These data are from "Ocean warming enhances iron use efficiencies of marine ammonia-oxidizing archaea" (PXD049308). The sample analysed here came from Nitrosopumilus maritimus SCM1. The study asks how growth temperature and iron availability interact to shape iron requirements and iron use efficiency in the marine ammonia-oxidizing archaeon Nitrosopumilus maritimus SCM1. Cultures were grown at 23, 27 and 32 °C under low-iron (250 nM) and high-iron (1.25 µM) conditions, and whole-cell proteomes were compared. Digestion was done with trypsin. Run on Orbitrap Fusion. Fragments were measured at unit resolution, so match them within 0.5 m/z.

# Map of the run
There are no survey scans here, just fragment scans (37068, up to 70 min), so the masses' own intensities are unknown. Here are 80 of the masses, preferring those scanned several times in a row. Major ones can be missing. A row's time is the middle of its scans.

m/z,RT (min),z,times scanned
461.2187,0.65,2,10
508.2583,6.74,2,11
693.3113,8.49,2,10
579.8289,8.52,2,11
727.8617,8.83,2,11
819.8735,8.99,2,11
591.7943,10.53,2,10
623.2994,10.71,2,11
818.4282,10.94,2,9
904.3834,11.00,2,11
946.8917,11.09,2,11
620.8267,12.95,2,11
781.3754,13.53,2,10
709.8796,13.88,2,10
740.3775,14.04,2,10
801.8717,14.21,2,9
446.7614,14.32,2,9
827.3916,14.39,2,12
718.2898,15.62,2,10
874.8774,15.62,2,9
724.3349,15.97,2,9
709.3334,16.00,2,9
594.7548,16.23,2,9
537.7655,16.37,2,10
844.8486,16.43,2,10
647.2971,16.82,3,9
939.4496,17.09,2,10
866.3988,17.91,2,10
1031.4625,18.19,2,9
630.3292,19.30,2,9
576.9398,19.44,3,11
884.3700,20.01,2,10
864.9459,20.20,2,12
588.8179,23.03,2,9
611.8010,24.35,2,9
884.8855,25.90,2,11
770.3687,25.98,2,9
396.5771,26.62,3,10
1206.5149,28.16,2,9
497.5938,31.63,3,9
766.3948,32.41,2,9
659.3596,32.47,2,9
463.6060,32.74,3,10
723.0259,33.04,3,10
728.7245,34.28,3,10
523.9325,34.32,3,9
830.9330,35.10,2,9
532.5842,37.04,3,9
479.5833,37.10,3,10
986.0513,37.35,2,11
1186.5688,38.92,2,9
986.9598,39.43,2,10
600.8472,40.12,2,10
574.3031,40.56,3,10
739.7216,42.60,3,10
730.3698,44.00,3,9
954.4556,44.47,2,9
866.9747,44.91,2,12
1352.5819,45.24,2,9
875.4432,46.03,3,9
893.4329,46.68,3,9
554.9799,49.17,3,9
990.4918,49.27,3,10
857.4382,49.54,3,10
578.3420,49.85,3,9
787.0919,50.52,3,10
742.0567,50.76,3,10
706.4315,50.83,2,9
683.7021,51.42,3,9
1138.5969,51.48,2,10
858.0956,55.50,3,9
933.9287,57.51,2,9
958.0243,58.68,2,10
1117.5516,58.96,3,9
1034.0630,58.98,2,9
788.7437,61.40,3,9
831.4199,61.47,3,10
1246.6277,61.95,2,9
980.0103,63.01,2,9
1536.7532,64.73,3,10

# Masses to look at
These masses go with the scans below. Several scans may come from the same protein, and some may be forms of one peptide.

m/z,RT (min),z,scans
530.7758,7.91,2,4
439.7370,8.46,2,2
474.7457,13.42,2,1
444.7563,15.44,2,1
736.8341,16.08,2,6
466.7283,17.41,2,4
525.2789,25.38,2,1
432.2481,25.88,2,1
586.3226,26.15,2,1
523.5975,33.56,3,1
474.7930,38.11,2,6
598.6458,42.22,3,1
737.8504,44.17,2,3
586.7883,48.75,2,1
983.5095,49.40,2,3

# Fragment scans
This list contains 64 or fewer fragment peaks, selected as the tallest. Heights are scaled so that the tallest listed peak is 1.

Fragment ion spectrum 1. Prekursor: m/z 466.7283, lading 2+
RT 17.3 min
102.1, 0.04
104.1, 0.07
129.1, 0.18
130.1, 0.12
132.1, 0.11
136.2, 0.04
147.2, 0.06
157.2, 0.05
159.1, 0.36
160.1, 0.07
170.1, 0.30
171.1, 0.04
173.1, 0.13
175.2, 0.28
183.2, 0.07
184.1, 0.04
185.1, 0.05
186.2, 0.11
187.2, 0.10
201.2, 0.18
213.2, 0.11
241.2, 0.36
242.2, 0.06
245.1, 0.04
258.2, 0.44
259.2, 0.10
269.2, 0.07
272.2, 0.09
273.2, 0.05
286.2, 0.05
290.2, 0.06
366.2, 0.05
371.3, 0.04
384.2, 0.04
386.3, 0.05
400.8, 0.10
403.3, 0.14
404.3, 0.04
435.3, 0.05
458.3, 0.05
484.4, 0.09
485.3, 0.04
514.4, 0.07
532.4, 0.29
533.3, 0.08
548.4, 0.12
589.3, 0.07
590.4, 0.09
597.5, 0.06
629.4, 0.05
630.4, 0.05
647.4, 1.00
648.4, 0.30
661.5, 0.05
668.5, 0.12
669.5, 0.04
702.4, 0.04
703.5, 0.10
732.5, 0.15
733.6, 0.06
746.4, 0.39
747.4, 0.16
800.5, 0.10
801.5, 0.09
Identified fragments:
175.2,y1 +R
290.2,y2 +D
403.3,y3 +L
532.4,y4 +E
647.4,y5 +D
746.4,y6 +V
286.2,b2 +WV
157.2,y1-18
272.2,y2-18
386.3,y3-17
514.4,y4-18
629.4,y5-18
630.4,y5-17
258.2,a2
404.3,y3 isotope
533.3,y4 isotope
648.4,y5 isotope
747.4,y6 isotope
Putative peptide: WVDELDR
Conf.: very high
Other candidates: nothing close

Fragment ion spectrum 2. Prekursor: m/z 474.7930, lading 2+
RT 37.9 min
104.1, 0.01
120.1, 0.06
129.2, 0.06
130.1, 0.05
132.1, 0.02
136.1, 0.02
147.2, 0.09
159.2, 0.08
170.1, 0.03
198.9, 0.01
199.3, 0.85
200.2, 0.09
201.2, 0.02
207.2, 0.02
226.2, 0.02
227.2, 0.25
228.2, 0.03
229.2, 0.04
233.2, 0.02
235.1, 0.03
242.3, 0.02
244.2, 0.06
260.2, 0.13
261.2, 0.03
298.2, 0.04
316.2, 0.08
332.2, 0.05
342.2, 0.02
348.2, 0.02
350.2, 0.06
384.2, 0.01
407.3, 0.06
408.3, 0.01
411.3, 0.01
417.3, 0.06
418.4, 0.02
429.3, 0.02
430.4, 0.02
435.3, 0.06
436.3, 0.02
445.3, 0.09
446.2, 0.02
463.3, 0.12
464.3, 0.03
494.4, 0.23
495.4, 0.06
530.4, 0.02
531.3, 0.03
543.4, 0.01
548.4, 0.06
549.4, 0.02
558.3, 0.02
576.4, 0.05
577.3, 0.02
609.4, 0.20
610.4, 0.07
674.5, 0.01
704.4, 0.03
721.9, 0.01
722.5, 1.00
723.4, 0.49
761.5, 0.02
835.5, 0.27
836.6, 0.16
Identified fragments:
147.2,y1 +K
260.2,y2 +L
407.3,y3 +F
494.4,y4 +S
609.4,y5 +D
722.5,y6 +L
835.5,y7 +I
227.2,b2 +II
129.2,y1-18
242.3,y2-18
704.4,y6-18
199.3,a2
120.1,Imm-F
408.3,y3 isotope
495.4,y4 isotope
610.4,y5 isotope
723.4,y6 isotope
836.6,y7 isotope
Putative peptide: IILDSFLK
Conf.: very high
Other candidates: nothing close

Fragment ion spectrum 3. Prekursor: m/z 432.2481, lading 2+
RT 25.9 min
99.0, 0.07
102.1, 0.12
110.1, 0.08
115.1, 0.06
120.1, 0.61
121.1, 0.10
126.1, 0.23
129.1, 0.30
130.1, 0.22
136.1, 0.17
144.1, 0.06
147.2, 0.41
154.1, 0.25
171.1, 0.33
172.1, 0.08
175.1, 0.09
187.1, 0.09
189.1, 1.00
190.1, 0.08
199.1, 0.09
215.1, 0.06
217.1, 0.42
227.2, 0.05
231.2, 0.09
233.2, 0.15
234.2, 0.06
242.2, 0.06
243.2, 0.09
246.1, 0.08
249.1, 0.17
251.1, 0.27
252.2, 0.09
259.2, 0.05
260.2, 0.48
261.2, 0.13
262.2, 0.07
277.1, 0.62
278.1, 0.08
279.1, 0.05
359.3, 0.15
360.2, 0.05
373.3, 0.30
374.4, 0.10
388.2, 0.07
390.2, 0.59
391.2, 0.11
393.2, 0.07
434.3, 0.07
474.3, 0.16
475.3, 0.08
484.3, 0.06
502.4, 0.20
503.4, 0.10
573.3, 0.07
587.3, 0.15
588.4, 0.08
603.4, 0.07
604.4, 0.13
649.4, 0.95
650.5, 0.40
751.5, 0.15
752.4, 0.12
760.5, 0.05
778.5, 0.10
Identified fragments:
147.2,y1 +K
246.1,y2 +V
359.3,y3 +I
474.3,y4 +D
603.4,y5 +E
261.2,b2 +LF
390.2,b3 +E
129.1,y1-18
243.2,b2-18
233.2,a2
120.1,Imm-F
391.2,b3 isotope
Putative peptide: LFEDIVK
Conf.: very high
Other candidates: nothing close

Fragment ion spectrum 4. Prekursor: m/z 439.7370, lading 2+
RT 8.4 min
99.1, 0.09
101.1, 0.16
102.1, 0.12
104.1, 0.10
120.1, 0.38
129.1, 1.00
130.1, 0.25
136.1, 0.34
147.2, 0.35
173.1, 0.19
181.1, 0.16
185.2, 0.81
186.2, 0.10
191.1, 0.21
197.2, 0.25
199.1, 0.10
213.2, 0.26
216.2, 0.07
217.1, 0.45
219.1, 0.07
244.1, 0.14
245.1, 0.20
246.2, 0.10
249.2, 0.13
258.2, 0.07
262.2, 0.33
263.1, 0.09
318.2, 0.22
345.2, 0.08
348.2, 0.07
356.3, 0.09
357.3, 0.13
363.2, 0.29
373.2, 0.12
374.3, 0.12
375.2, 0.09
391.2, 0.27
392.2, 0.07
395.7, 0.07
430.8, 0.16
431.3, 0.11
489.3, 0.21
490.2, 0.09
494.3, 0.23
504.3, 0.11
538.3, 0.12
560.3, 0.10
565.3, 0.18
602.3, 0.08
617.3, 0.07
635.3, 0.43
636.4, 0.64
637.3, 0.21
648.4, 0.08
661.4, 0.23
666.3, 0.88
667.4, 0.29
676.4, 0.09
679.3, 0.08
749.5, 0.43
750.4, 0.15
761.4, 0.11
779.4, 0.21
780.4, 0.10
Identified fragments:
147.2,y1 +K
262.2,y2 +D
363.2,y3 +T
494.3,y4 +M
565.3,y5 +A
666.3,y6 +T
779.4,y7 +L
213.2,b2 +VL
617.3,b6
129.1,y1-18
245.1,y2-17
345.2,y3-18
648.4,y6-18
761.4,y7-18
185.2,a2
430.8,p-18^2+
104.1,Imm-M
667.4,y6 isotope
780.4,y7 isotope
Putative peptide: VLTAMTDK
Conf.: very high
Other candidates: nothing close

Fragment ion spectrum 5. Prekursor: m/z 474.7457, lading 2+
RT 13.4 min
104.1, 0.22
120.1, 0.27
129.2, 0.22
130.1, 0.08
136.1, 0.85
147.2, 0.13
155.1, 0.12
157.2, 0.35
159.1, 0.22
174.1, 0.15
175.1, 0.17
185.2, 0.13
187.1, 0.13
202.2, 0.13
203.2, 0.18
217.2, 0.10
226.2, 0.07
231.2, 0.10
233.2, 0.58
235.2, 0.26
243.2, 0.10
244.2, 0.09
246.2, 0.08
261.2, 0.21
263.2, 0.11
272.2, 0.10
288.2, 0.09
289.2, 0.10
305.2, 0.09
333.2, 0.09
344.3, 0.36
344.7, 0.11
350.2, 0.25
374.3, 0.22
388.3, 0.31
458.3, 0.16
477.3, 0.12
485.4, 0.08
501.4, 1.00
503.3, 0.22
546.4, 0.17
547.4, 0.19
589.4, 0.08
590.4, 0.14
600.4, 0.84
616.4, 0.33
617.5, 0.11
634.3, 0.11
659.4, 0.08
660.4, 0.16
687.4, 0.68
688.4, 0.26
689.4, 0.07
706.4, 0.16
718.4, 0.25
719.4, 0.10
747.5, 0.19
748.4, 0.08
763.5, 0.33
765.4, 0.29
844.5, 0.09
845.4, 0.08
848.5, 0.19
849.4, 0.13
Identified fragments:
147.2,y1 +K
261.2,y2 +N
374.3,y3 +L
503.3,y4 +E
616.4,y5 +I
747.5,y6 +M
202.2,b2 +NS
333.2,b3 +M
129.2,y1-18
485.4,y4-18
185.2,b2-17
174.1,a2
305.2,a3
660.4,a6
104.1,Imm-M
617.5,y5 isotope
748.4,y6 isotope
Putative peptide: NSMIELNK
Conf.: high
Other candidates: nothing close

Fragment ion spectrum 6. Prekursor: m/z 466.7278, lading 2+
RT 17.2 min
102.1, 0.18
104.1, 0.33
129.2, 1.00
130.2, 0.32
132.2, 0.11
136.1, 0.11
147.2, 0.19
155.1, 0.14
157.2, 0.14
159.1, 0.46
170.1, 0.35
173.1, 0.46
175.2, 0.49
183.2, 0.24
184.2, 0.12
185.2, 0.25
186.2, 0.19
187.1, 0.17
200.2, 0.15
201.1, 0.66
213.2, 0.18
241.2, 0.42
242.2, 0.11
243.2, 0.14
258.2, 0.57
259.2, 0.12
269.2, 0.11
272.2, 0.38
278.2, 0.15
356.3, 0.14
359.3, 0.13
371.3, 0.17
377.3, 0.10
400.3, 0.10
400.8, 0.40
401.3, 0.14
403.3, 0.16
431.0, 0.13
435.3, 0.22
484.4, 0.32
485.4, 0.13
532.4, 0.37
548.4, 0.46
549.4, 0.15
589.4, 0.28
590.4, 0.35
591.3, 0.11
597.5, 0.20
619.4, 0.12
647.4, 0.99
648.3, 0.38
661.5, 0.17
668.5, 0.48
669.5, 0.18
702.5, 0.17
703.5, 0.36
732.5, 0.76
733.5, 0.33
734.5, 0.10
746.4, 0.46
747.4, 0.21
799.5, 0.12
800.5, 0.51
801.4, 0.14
The same precursor as scan 1 and at about the same time. Recurring here: scan 1's y1, y3, y4, y5 and y6.
Identified fragments:
175.2,y1 +R
403.3,y3 +LD
532.4,y4 +E
647.4,y5 +D
746.4,y6 +V
401.3,b3 +WVD
157.2,y1-18
258.2,a2
648.3,y5 isotope
747.4,y6 isotope
Putative peptide: WVDELDR
Conf.: very high
Other candidates: nothing close

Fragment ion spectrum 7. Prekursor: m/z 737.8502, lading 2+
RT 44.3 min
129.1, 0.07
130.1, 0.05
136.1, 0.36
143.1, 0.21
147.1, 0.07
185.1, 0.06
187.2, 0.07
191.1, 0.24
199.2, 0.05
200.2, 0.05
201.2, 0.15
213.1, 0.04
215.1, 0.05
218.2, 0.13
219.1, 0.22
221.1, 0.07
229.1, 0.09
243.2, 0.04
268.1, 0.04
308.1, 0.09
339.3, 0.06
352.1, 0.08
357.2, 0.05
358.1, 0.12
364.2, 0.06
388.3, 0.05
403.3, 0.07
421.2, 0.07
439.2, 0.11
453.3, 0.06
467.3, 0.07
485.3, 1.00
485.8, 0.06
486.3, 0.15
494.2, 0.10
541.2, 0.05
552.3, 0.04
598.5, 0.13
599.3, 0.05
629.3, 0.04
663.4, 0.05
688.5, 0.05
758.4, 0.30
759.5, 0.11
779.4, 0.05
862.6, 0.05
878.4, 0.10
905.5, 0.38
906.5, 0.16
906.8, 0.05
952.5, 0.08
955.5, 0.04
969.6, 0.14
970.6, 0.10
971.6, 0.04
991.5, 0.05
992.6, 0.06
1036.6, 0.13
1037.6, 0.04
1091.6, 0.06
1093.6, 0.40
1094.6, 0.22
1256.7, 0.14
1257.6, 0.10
Identified fragments:
147.1,y1 +K
218.2,y2 +A
388.3,y4 +GI
485.3,y5 +P
598.5,y6 +I
758.4,y7 +C(cam)
905.5,y8 +F
453.3,y8^2+
1036.6,y9 +M
1093.6,y10 +G
1256.7,y11 +Y
219.1,b2 +SM
439.2,b4 +YG
129.1,y1-18
467.3,y5-18
364.2,b3-18
421.2,b4-18
552.3,b5-18
191.1,a2
201.2,y2-17 or b2-18
136.1,Imm-Y
759.5,y7 isotope
906.5,y8 isotope
1037.6,y9 isotope
1094.6,y10 isotope
Putative peptide: SMYGMFC(cam)IPGIAK
Conf.: very high
Other candidates: nothing close

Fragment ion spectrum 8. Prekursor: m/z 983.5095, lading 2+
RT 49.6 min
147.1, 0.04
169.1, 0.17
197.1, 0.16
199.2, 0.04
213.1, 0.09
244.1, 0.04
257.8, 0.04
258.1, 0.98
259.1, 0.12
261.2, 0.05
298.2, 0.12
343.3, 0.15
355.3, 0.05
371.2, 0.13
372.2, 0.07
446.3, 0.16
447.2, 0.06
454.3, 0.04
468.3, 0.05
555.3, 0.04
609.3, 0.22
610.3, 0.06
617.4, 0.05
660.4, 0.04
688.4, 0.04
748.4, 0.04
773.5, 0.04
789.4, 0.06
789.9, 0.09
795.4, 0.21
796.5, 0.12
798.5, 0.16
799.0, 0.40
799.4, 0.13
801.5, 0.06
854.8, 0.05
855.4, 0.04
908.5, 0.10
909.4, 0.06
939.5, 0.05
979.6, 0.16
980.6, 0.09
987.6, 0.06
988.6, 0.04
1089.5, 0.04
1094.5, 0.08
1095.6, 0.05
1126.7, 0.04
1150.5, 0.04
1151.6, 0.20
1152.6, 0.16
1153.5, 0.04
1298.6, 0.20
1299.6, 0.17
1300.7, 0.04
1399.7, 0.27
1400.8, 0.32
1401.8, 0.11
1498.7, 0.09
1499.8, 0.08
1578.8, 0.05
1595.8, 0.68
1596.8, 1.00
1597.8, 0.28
Identified fragments:
147.1,y1 +K
261.2,y2 +N
446.3,y4 +GQ
609.3,y5 +Y
795.4,y6 +W
908.5,y7 +L
979.6,y8 +A
1094.5,y9 +D
1151.6,y10 +G
1298.6,y11 +F
1399.7,y12 +T
1498.7,y13 +V
1595.8,y14 +P
258.1,b3 +SGL
468.3,b5 +IP
987.6,b10
244.1,y2-17
1578.8,y14-17
343.3,a4
371.2,b4 or y3-18
798.5,y14^2+ or b8-17
447.2,y4 isotope
610.3,y5 isotope
796.5,y6 isotope
909.4,y7 isotope
980.6,y8 isotope
988.6,b10 isotope
1095.6,y9 isotope
1152.6,y10 isotope
1299.6,y11 isotope
1499.8,y13 isotope
Putative peptide: SGLIPVTFGDALWYGQNK
Conf.: very high
Other candidates: nothing close

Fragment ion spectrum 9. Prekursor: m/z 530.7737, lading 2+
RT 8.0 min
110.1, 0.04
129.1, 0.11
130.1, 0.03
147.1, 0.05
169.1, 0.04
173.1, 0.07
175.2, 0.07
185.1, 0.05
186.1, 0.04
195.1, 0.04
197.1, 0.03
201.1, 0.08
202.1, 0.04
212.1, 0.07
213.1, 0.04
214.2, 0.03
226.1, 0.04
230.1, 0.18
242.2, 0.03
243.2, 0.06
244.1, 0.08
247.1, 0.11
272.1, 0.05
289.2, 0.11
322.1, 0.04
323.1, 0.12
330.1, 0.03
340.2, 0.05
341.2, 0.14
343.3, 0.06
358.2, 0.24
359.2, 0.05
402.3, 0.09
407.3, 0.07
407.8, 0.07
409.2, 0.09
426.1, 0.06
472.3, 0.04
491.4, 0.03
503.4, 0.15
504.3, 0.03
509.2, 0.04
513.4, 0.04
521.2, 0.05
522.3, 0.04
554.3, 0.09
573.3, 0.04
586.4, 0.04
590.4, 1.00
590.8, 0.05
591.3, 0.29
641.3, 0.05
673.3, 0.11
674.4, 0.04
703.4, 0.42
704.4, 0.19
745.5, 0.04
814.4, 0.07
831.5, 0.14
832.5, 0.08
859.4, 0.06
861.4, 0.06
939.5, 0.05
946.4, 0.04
Identified fragments:
175.2,y1 +R
289.2,y2 +N
402.3,y3 +L
503.4,y4 +T
590.4,y5 +S
703.4,y6 +I
831.5,y7 +Q
230.1,b2 +DN
358.2,b3 +Q
272.1,y2-17
573.3,y5-17
212.1,b2-18
340.2,b3-18
341.2,b3-17
641.3,b6-18
330.1,a3
359.2,b3 isotope
504.3,y4 isotope
704.4,y6 isotope
832.5,y7 isotope
Putative peptide: DNQISTLNR
Conf.: very high
Other candidates: nothing close

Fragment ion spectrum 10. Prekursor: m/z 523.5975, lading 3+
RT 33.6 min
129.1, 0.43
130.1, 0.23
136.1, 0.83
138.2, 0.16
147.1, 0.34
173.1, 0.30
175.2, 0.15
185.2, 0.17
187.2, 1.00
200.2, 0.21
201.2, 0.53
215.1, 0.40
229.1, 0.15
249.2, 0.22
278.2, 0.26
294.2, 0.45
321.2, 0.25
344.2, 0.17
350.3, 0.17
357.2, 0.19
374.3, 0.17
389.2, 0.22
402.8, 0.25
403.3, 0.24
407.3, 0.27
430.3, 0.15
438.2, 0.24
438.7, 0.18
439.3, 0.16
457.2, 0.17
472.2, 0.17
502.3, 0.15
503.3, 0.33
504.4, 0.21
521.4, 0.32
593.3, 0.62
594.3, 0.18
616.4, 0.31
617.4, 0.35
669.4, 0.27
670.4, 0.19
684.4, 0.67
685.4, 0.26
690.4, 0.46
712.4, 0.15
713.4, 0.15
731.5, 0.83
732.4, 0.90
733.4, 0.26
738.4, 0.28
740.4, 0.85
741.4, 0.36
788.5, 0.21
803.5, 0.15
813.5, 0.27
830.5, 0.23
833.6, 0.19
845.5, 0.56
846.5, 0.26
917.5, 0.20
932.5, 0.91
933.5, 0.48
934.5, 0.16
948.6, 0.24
Identified fragments:
147.1,y1 +K
294.2,y2 +F
521.4,y4 +NI
684.4,y5 +Y
813.5,y6 +E
350.3,b3 +LVH
669.4,b6 +GDF
129.1,y1-18
503.3,y4-18
738.4,b7-18
185.2,a2
389.2,b4-18 or y3-18
407.3,y3 or b4
136.1,Imm-Y
685.4,y5 isotope
Putative peptide: LVHGDFSEYNIFK
Conf.: very high
Other candidates: nothing close

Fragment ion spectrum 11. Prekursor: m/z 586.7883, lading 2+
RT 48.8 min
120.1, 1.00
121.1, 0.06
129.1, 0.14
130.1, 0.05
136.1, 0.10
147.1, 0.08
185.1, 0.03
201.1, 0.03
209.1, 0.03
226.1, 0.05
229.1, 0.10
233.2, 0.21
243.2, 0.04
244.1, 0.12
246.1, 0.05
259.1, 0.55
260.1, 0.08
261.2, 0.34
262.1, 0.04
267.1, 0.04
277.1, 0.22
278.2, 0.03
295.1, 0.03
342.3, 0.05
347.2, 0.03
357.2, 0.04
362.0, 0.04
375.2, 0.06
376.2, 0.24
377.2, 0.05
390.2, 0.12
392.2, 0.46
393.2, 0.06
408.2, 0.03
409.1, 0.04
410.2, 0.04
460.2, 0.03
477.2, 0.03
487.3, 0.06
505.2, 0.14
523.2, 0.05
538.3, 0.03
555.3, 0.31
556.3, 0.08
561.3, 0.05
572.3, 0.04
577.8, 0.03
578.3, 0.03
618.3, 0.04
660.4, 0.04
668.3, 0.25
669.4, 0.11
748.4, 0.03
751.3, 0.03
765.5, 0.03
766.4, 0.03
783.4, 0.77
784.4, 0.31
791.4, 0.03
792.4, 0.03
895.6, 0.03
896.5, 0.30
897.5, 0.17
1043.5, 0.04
Identified fragments:
147.1,y1 +K
261.2,y2 +N
392.2,y3 +M
555.3,y4 +Y
668.3,y5 +L
783.4,y6 +D
896.5,y7 +L
1043.5,y8 +F
277.1,b2 +(ac)-SF
390.2,b3 +L
505.2,b4 +D
618.3,b5 +L
129.1,y1-18
243.2,y2-18
244.1,y2-17
375.2,y3-17
538.3,y4-17
259.1,b2-18
487.3,b4-18
577.8,p-18^2+
120.1,Imm-F
136.1,Imm-Y
393.2,y3 isotope
556.3,y4 isotope
669.4,y5 isotope
784.4,y6 isotope
897.5,y7 isotope
Putative peptide: (ac)-SFLDLYMNK
Conf.: very high
Other candidates: nothing close

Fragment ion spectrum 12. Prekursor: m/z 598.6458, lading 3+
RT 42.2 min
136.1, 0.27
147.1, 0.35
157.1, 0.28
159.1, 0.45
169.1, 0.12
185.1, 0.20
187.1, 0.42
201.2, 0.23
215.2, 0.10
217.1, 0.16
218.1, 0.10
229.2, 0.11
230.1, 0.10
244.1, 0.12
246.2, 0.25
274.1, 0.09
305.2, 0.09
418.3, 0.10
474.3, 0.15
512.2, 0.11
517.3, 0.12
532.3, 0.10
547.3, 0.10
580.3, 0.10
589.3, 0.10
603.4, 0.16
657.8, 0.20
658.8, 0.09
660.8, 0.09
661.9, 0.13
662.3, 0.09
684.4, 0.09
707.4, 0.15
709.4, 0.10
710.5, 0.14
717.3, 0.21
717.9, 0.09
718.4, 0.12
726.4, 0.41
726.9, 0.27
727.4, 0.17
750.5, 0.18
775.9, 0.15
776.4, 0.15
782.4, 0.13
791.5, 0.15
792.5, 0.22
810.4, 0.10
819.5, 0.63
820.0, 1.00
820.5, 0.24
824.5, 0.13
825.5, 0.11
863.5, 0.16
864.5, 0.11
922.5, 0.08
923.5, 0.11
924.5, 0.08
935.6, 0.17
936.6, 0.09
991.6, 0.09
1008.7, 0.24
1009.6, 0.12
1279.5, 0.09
Compared with scan 3, this peptide measures about 930.43 Da heavier. Shared peaks include that scan's y1, y2, y4 and y5.
Identified fragments:
147.1,y1 +K
246.2,y2 +V
474.3,y4 +DI
603.4,y5 +E
750.5,y6 +F
863.5,y7 +L
991.6,y8 +K
661.9,y11^2+ +DTD
726.4,y12^2+ +E
775.9,y13^2+ +V
819.5,y14^2+ +S
157.1,b2 +GV
244.1,b3 +S
660.8,b12^2+
824.5,b15^2+ +DIV
229.2,y2-17
709.4,b13-18^2+
864.5,y7 isotope
Putative peptide: GVSVEDTDKLFEDIVK
Conf.: very high
Other candidates: nothing close

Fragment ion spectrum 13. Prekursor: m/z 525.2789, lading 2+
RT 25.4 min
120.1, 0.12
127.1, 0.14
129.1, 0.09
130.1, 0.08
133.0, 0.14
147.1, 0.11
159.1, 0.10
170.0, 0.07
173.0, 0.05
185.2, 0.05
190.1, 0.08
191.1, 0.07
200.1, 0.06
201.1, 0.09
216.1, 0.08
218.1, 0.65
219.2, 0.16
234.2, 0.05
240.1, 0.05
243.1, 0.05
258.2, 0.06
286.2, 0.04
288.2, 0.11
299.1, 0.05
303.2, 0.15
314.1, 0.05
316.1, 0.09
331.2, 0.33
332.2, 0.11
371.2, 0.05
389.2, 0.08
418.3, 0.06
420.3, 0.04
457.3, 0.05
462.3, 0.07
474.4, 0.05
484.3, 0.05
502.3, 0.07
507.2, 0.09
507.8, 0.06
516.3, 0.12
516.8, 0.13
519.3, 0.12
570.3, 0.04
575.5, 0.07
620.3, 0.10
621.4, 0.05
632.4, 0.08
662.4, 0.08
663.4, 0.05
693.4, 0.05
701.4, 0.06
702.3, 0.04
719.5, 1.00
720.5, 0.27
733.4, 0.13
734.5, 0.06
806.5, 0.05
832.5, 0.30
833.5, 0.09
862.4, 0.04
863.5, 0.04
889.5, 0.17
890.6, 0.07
Identified fragments:
147.1,y1 +K
462.3,y4 +MIA
575.5,y5 +I
288.2,y5^2+
662.4,y6 +S
719.5,y7 +G
832.5,y8 +I
889.5,y9 +G
129.1,y1-18
457.3,b5-18
570.3,b6-18
133.0,a1
190.1,a2
303.2,a3
201.1,y2-17 or b2-17
218.1,b2 or y2
331.2,b3 or y3
516.3,p-18^2+
720.5,y7 isotope
833.5,y8 isotope
890.6,y9 isotope
Putative peptide: C(cam)GIGSIMIAK
Conf.: very high
Other candidates: nothing close

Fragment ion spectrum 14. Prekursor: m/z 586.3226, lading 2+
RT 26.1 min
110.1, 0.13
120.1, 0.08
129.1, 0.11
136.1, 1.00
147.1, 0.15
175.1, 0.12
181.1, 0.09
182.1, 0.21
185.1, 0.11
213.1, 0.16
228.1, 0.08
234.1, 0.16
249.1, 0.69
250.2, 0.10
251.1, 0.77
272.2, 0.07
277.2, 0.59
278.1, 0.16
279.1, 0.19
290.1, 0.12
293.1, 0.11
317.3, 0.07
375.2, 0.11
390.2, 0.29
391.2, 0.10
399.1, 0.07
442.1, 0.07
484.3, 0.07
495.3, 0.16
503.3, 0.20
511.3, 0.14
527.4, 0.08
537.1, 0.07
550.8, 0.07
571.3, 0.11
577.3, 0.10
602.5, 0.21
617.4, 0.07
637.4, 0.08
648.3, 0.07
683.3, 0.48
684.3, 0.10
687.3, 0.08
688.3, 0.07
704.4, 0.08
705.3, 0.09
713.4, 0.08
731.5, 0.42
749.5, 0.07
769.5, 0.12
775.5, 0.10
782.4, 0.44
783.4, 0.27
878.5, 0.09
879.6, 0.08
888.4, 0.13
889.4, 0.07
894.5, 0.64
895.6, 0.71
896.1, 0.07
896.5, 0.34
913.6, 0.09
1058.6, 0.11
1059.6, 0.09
Identified fragments:
147.1,y1 +K
495.3,y4 +SNF
683.3,y6 +ST
782.4,y7 +V
895.6,y8 +L
1058.6,y9 +Y
277.2,b2 +IY
878.5,b8
129.1,y1-18
249.1,a2
390.2,b3 or y3-18
577.3,p-18^2+
120.1,Imm-F
136.1,Imm-Y
684.3,y6 isotope
783.4,y7 isotope
1059.6,y9 isotope
Putative peptide: IYLVSTSNFK
Conf.: very high
Other candidates: nothing close

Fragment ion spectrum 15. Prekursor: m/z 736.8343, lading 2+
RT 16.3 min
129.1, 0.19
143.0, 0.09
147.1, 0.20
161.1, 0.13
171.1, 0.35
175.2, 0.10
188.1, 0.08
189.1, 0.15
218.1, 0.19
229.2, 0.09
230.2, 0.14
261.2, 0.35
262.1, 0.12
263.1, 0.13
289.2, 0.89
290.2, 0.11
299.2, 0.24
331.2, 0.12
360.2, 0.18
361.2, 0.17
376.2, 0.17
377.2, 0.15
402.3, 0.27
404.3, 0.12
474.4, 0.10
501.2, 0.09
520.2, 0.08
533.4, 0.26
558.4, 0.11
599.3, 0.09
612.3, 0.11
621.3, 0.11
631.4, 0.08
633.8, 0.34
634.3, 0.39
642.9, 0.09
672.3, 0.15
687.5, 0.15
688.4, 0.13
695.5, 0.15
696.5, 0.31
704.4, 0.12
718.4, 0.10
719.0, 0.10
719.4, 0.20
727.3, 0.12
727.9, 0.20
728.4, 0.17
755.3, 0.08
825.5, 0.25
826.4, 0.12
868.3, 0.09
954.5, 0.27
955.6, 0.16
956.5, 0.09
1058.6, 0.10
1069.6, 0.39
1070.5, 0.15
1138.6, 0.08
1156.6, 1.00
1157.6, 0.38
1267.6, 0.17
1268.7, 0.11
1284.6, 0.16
Identified fragments:
147.1,y1 +K
218.1,y2 +A
402.3,y4 +IA
533.4,y5 +M
696.5,y6 +Y
825.5,y7 +E
954.5,y8 +E
1069.6,y9 +D
1156.6,y10 +S
1284.6,y11 +Q
642.9,y11^2+
189.1,b2 +ST
404.3,b4 +QS
129.1,y1-18
1138.6,y10-18
1267.6,y11-17
633.8,y11-18^2+
171.1,b2-18
299.2,b3-18
501.2,b5-18
161.1,a2
376.2,a4
289.2,y3 or a3
727.9,p-18^2+
826.4,y7 isotope
955.6,y8 isotope
1070.5,y9 isotope
1157.6,y10 isotope
1268.7,y11-17 isotope
Putative peptide: STQSDEEYMIAAK
Conf.: very high
Other candidates: nothing close

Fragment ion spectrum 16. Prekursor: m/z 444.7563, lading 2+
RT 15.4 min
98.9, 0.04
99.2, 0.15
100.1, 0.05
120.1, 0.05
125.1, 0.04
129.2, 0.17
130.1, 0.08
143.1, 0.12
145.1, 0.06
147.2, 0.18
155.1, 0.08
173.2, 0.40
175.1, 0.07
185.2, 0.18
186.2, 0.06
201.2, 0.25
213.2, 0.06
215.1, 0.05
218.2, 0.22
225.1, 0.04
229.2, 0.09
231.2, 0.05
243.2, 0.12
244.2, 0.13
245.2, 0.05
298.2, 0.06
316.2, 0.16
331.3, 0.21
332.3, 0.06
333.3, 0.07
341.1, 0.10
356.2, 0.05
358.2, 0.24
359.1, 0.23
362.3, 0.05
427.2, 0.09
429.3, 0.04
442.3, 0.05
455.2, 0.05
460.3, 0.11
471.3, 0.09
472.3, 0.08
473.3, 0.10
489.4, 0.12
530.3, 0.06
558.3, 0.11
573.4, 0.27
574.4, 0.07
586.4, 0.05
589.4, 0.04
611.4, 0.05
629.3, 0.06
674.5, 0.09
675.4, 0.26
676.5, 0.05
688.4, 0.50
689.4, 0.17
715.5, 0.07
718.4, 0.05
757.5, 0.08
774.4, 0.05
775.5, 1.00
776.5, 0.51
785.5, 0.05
Identified fragments:
147.2,y1 +K
218.2,y2 +A
331.3,y3 +L
460.3,y4 +E
573.4,y5 +L
688.4,y6 +D
775.5,y7 +S
201.2,b2 +LS
316.2,b3 +D
429.3,b4 +L
558.3,b5 +E
129.2,y1-18
442.3,y4-18
757.5,y7-18
298.2,b3-18
173.2,a2
574.4,y5 isotope
689.4,y6 isotope
776.5,y7 isotope
Putative peptide: LSDLELAK
Conf.: very high
Other candidates: nothing close

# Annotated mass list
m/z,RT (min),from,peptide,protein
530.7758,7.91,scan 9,DNQISTLNR,egsA
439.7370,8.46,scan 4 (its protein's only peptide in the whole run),VLTAMTDK,Uncharacterized protein (A9A163) (rests on one peptide)
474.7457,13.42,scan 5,NSMIELNK,Isopentenyl phosphate kinase (A9A426)
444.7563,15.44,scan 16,LSDLELAK,Pyruvate carboxyltransferase (A9A1R9)
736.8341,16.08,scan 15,STQSDEEYMIAAK,Pyruvate carboxyltransferase (A9A1R9)
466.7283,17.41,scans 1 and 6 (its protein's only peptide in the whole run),WVDELDR,Uncharacterized protein (A9A4U8) (rests on one peptide)
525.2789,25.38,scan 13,C(cam)GIGSIMIAK,egsA
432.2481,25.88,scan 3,LFEDIVK,non-specific serine/threonine protein kinase (A9A3P4)
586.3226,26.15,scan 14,IYLVSTSNFK,non-specific serine/threonine protein kinase (A9A3P4)
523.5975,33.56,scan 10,LVHGDFSEYNIFK,non-specific serine/threonine protein kinase (A9A3P4)
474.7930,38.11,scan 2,IILDSFLK,Isopentenyl phosphate kinase (A9A426)
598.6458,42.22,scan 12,GVSVEDTDKLFEDIVK,non-specific serine/threonine protein kinase (A9A3P4)
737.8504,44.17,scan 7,SMYGMFC(cam)IPGIAK,Pyruvate carboxyltransferase (A9A1R9)
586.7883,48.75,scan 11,(ac)-SFLDLYMNK,Agmatinase (A9A2B0)
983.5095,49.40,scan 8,SGLIPVTFGDALWYGQNK,Isopentenyl phosphate kinase (A9A426)

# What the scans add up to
- Scans 2, 5 and 8: 3 peptides of Isopentenyl phosphate kinase (Nmar_0314, A9A426). These scans cover residues 75-90 and 123-140 of its 247 residues.
- Scans 3, 10, 12 and 14: 4 peptides of non-specific serine/threonine protein kinase (Nmar_1410, A9A3P4). These scans cover residues 87-96, 192-204 and 244-259 of its 259 residues.
- Scans 7, 15 and 16: 3 peptides of Pyruvate carboxyltransferase (Nmar_0140, A9A1R9). These scans cover residues 61-73 and 79-99 of its 352 residues.
- Scans 9 and 13: 2 peptides of Glycerol-1-phosphate dehydrogenase [NAD(P)+] (egsA, A9A2U8). These scans cover residues 76-84 and 275-284 of its 354 residues.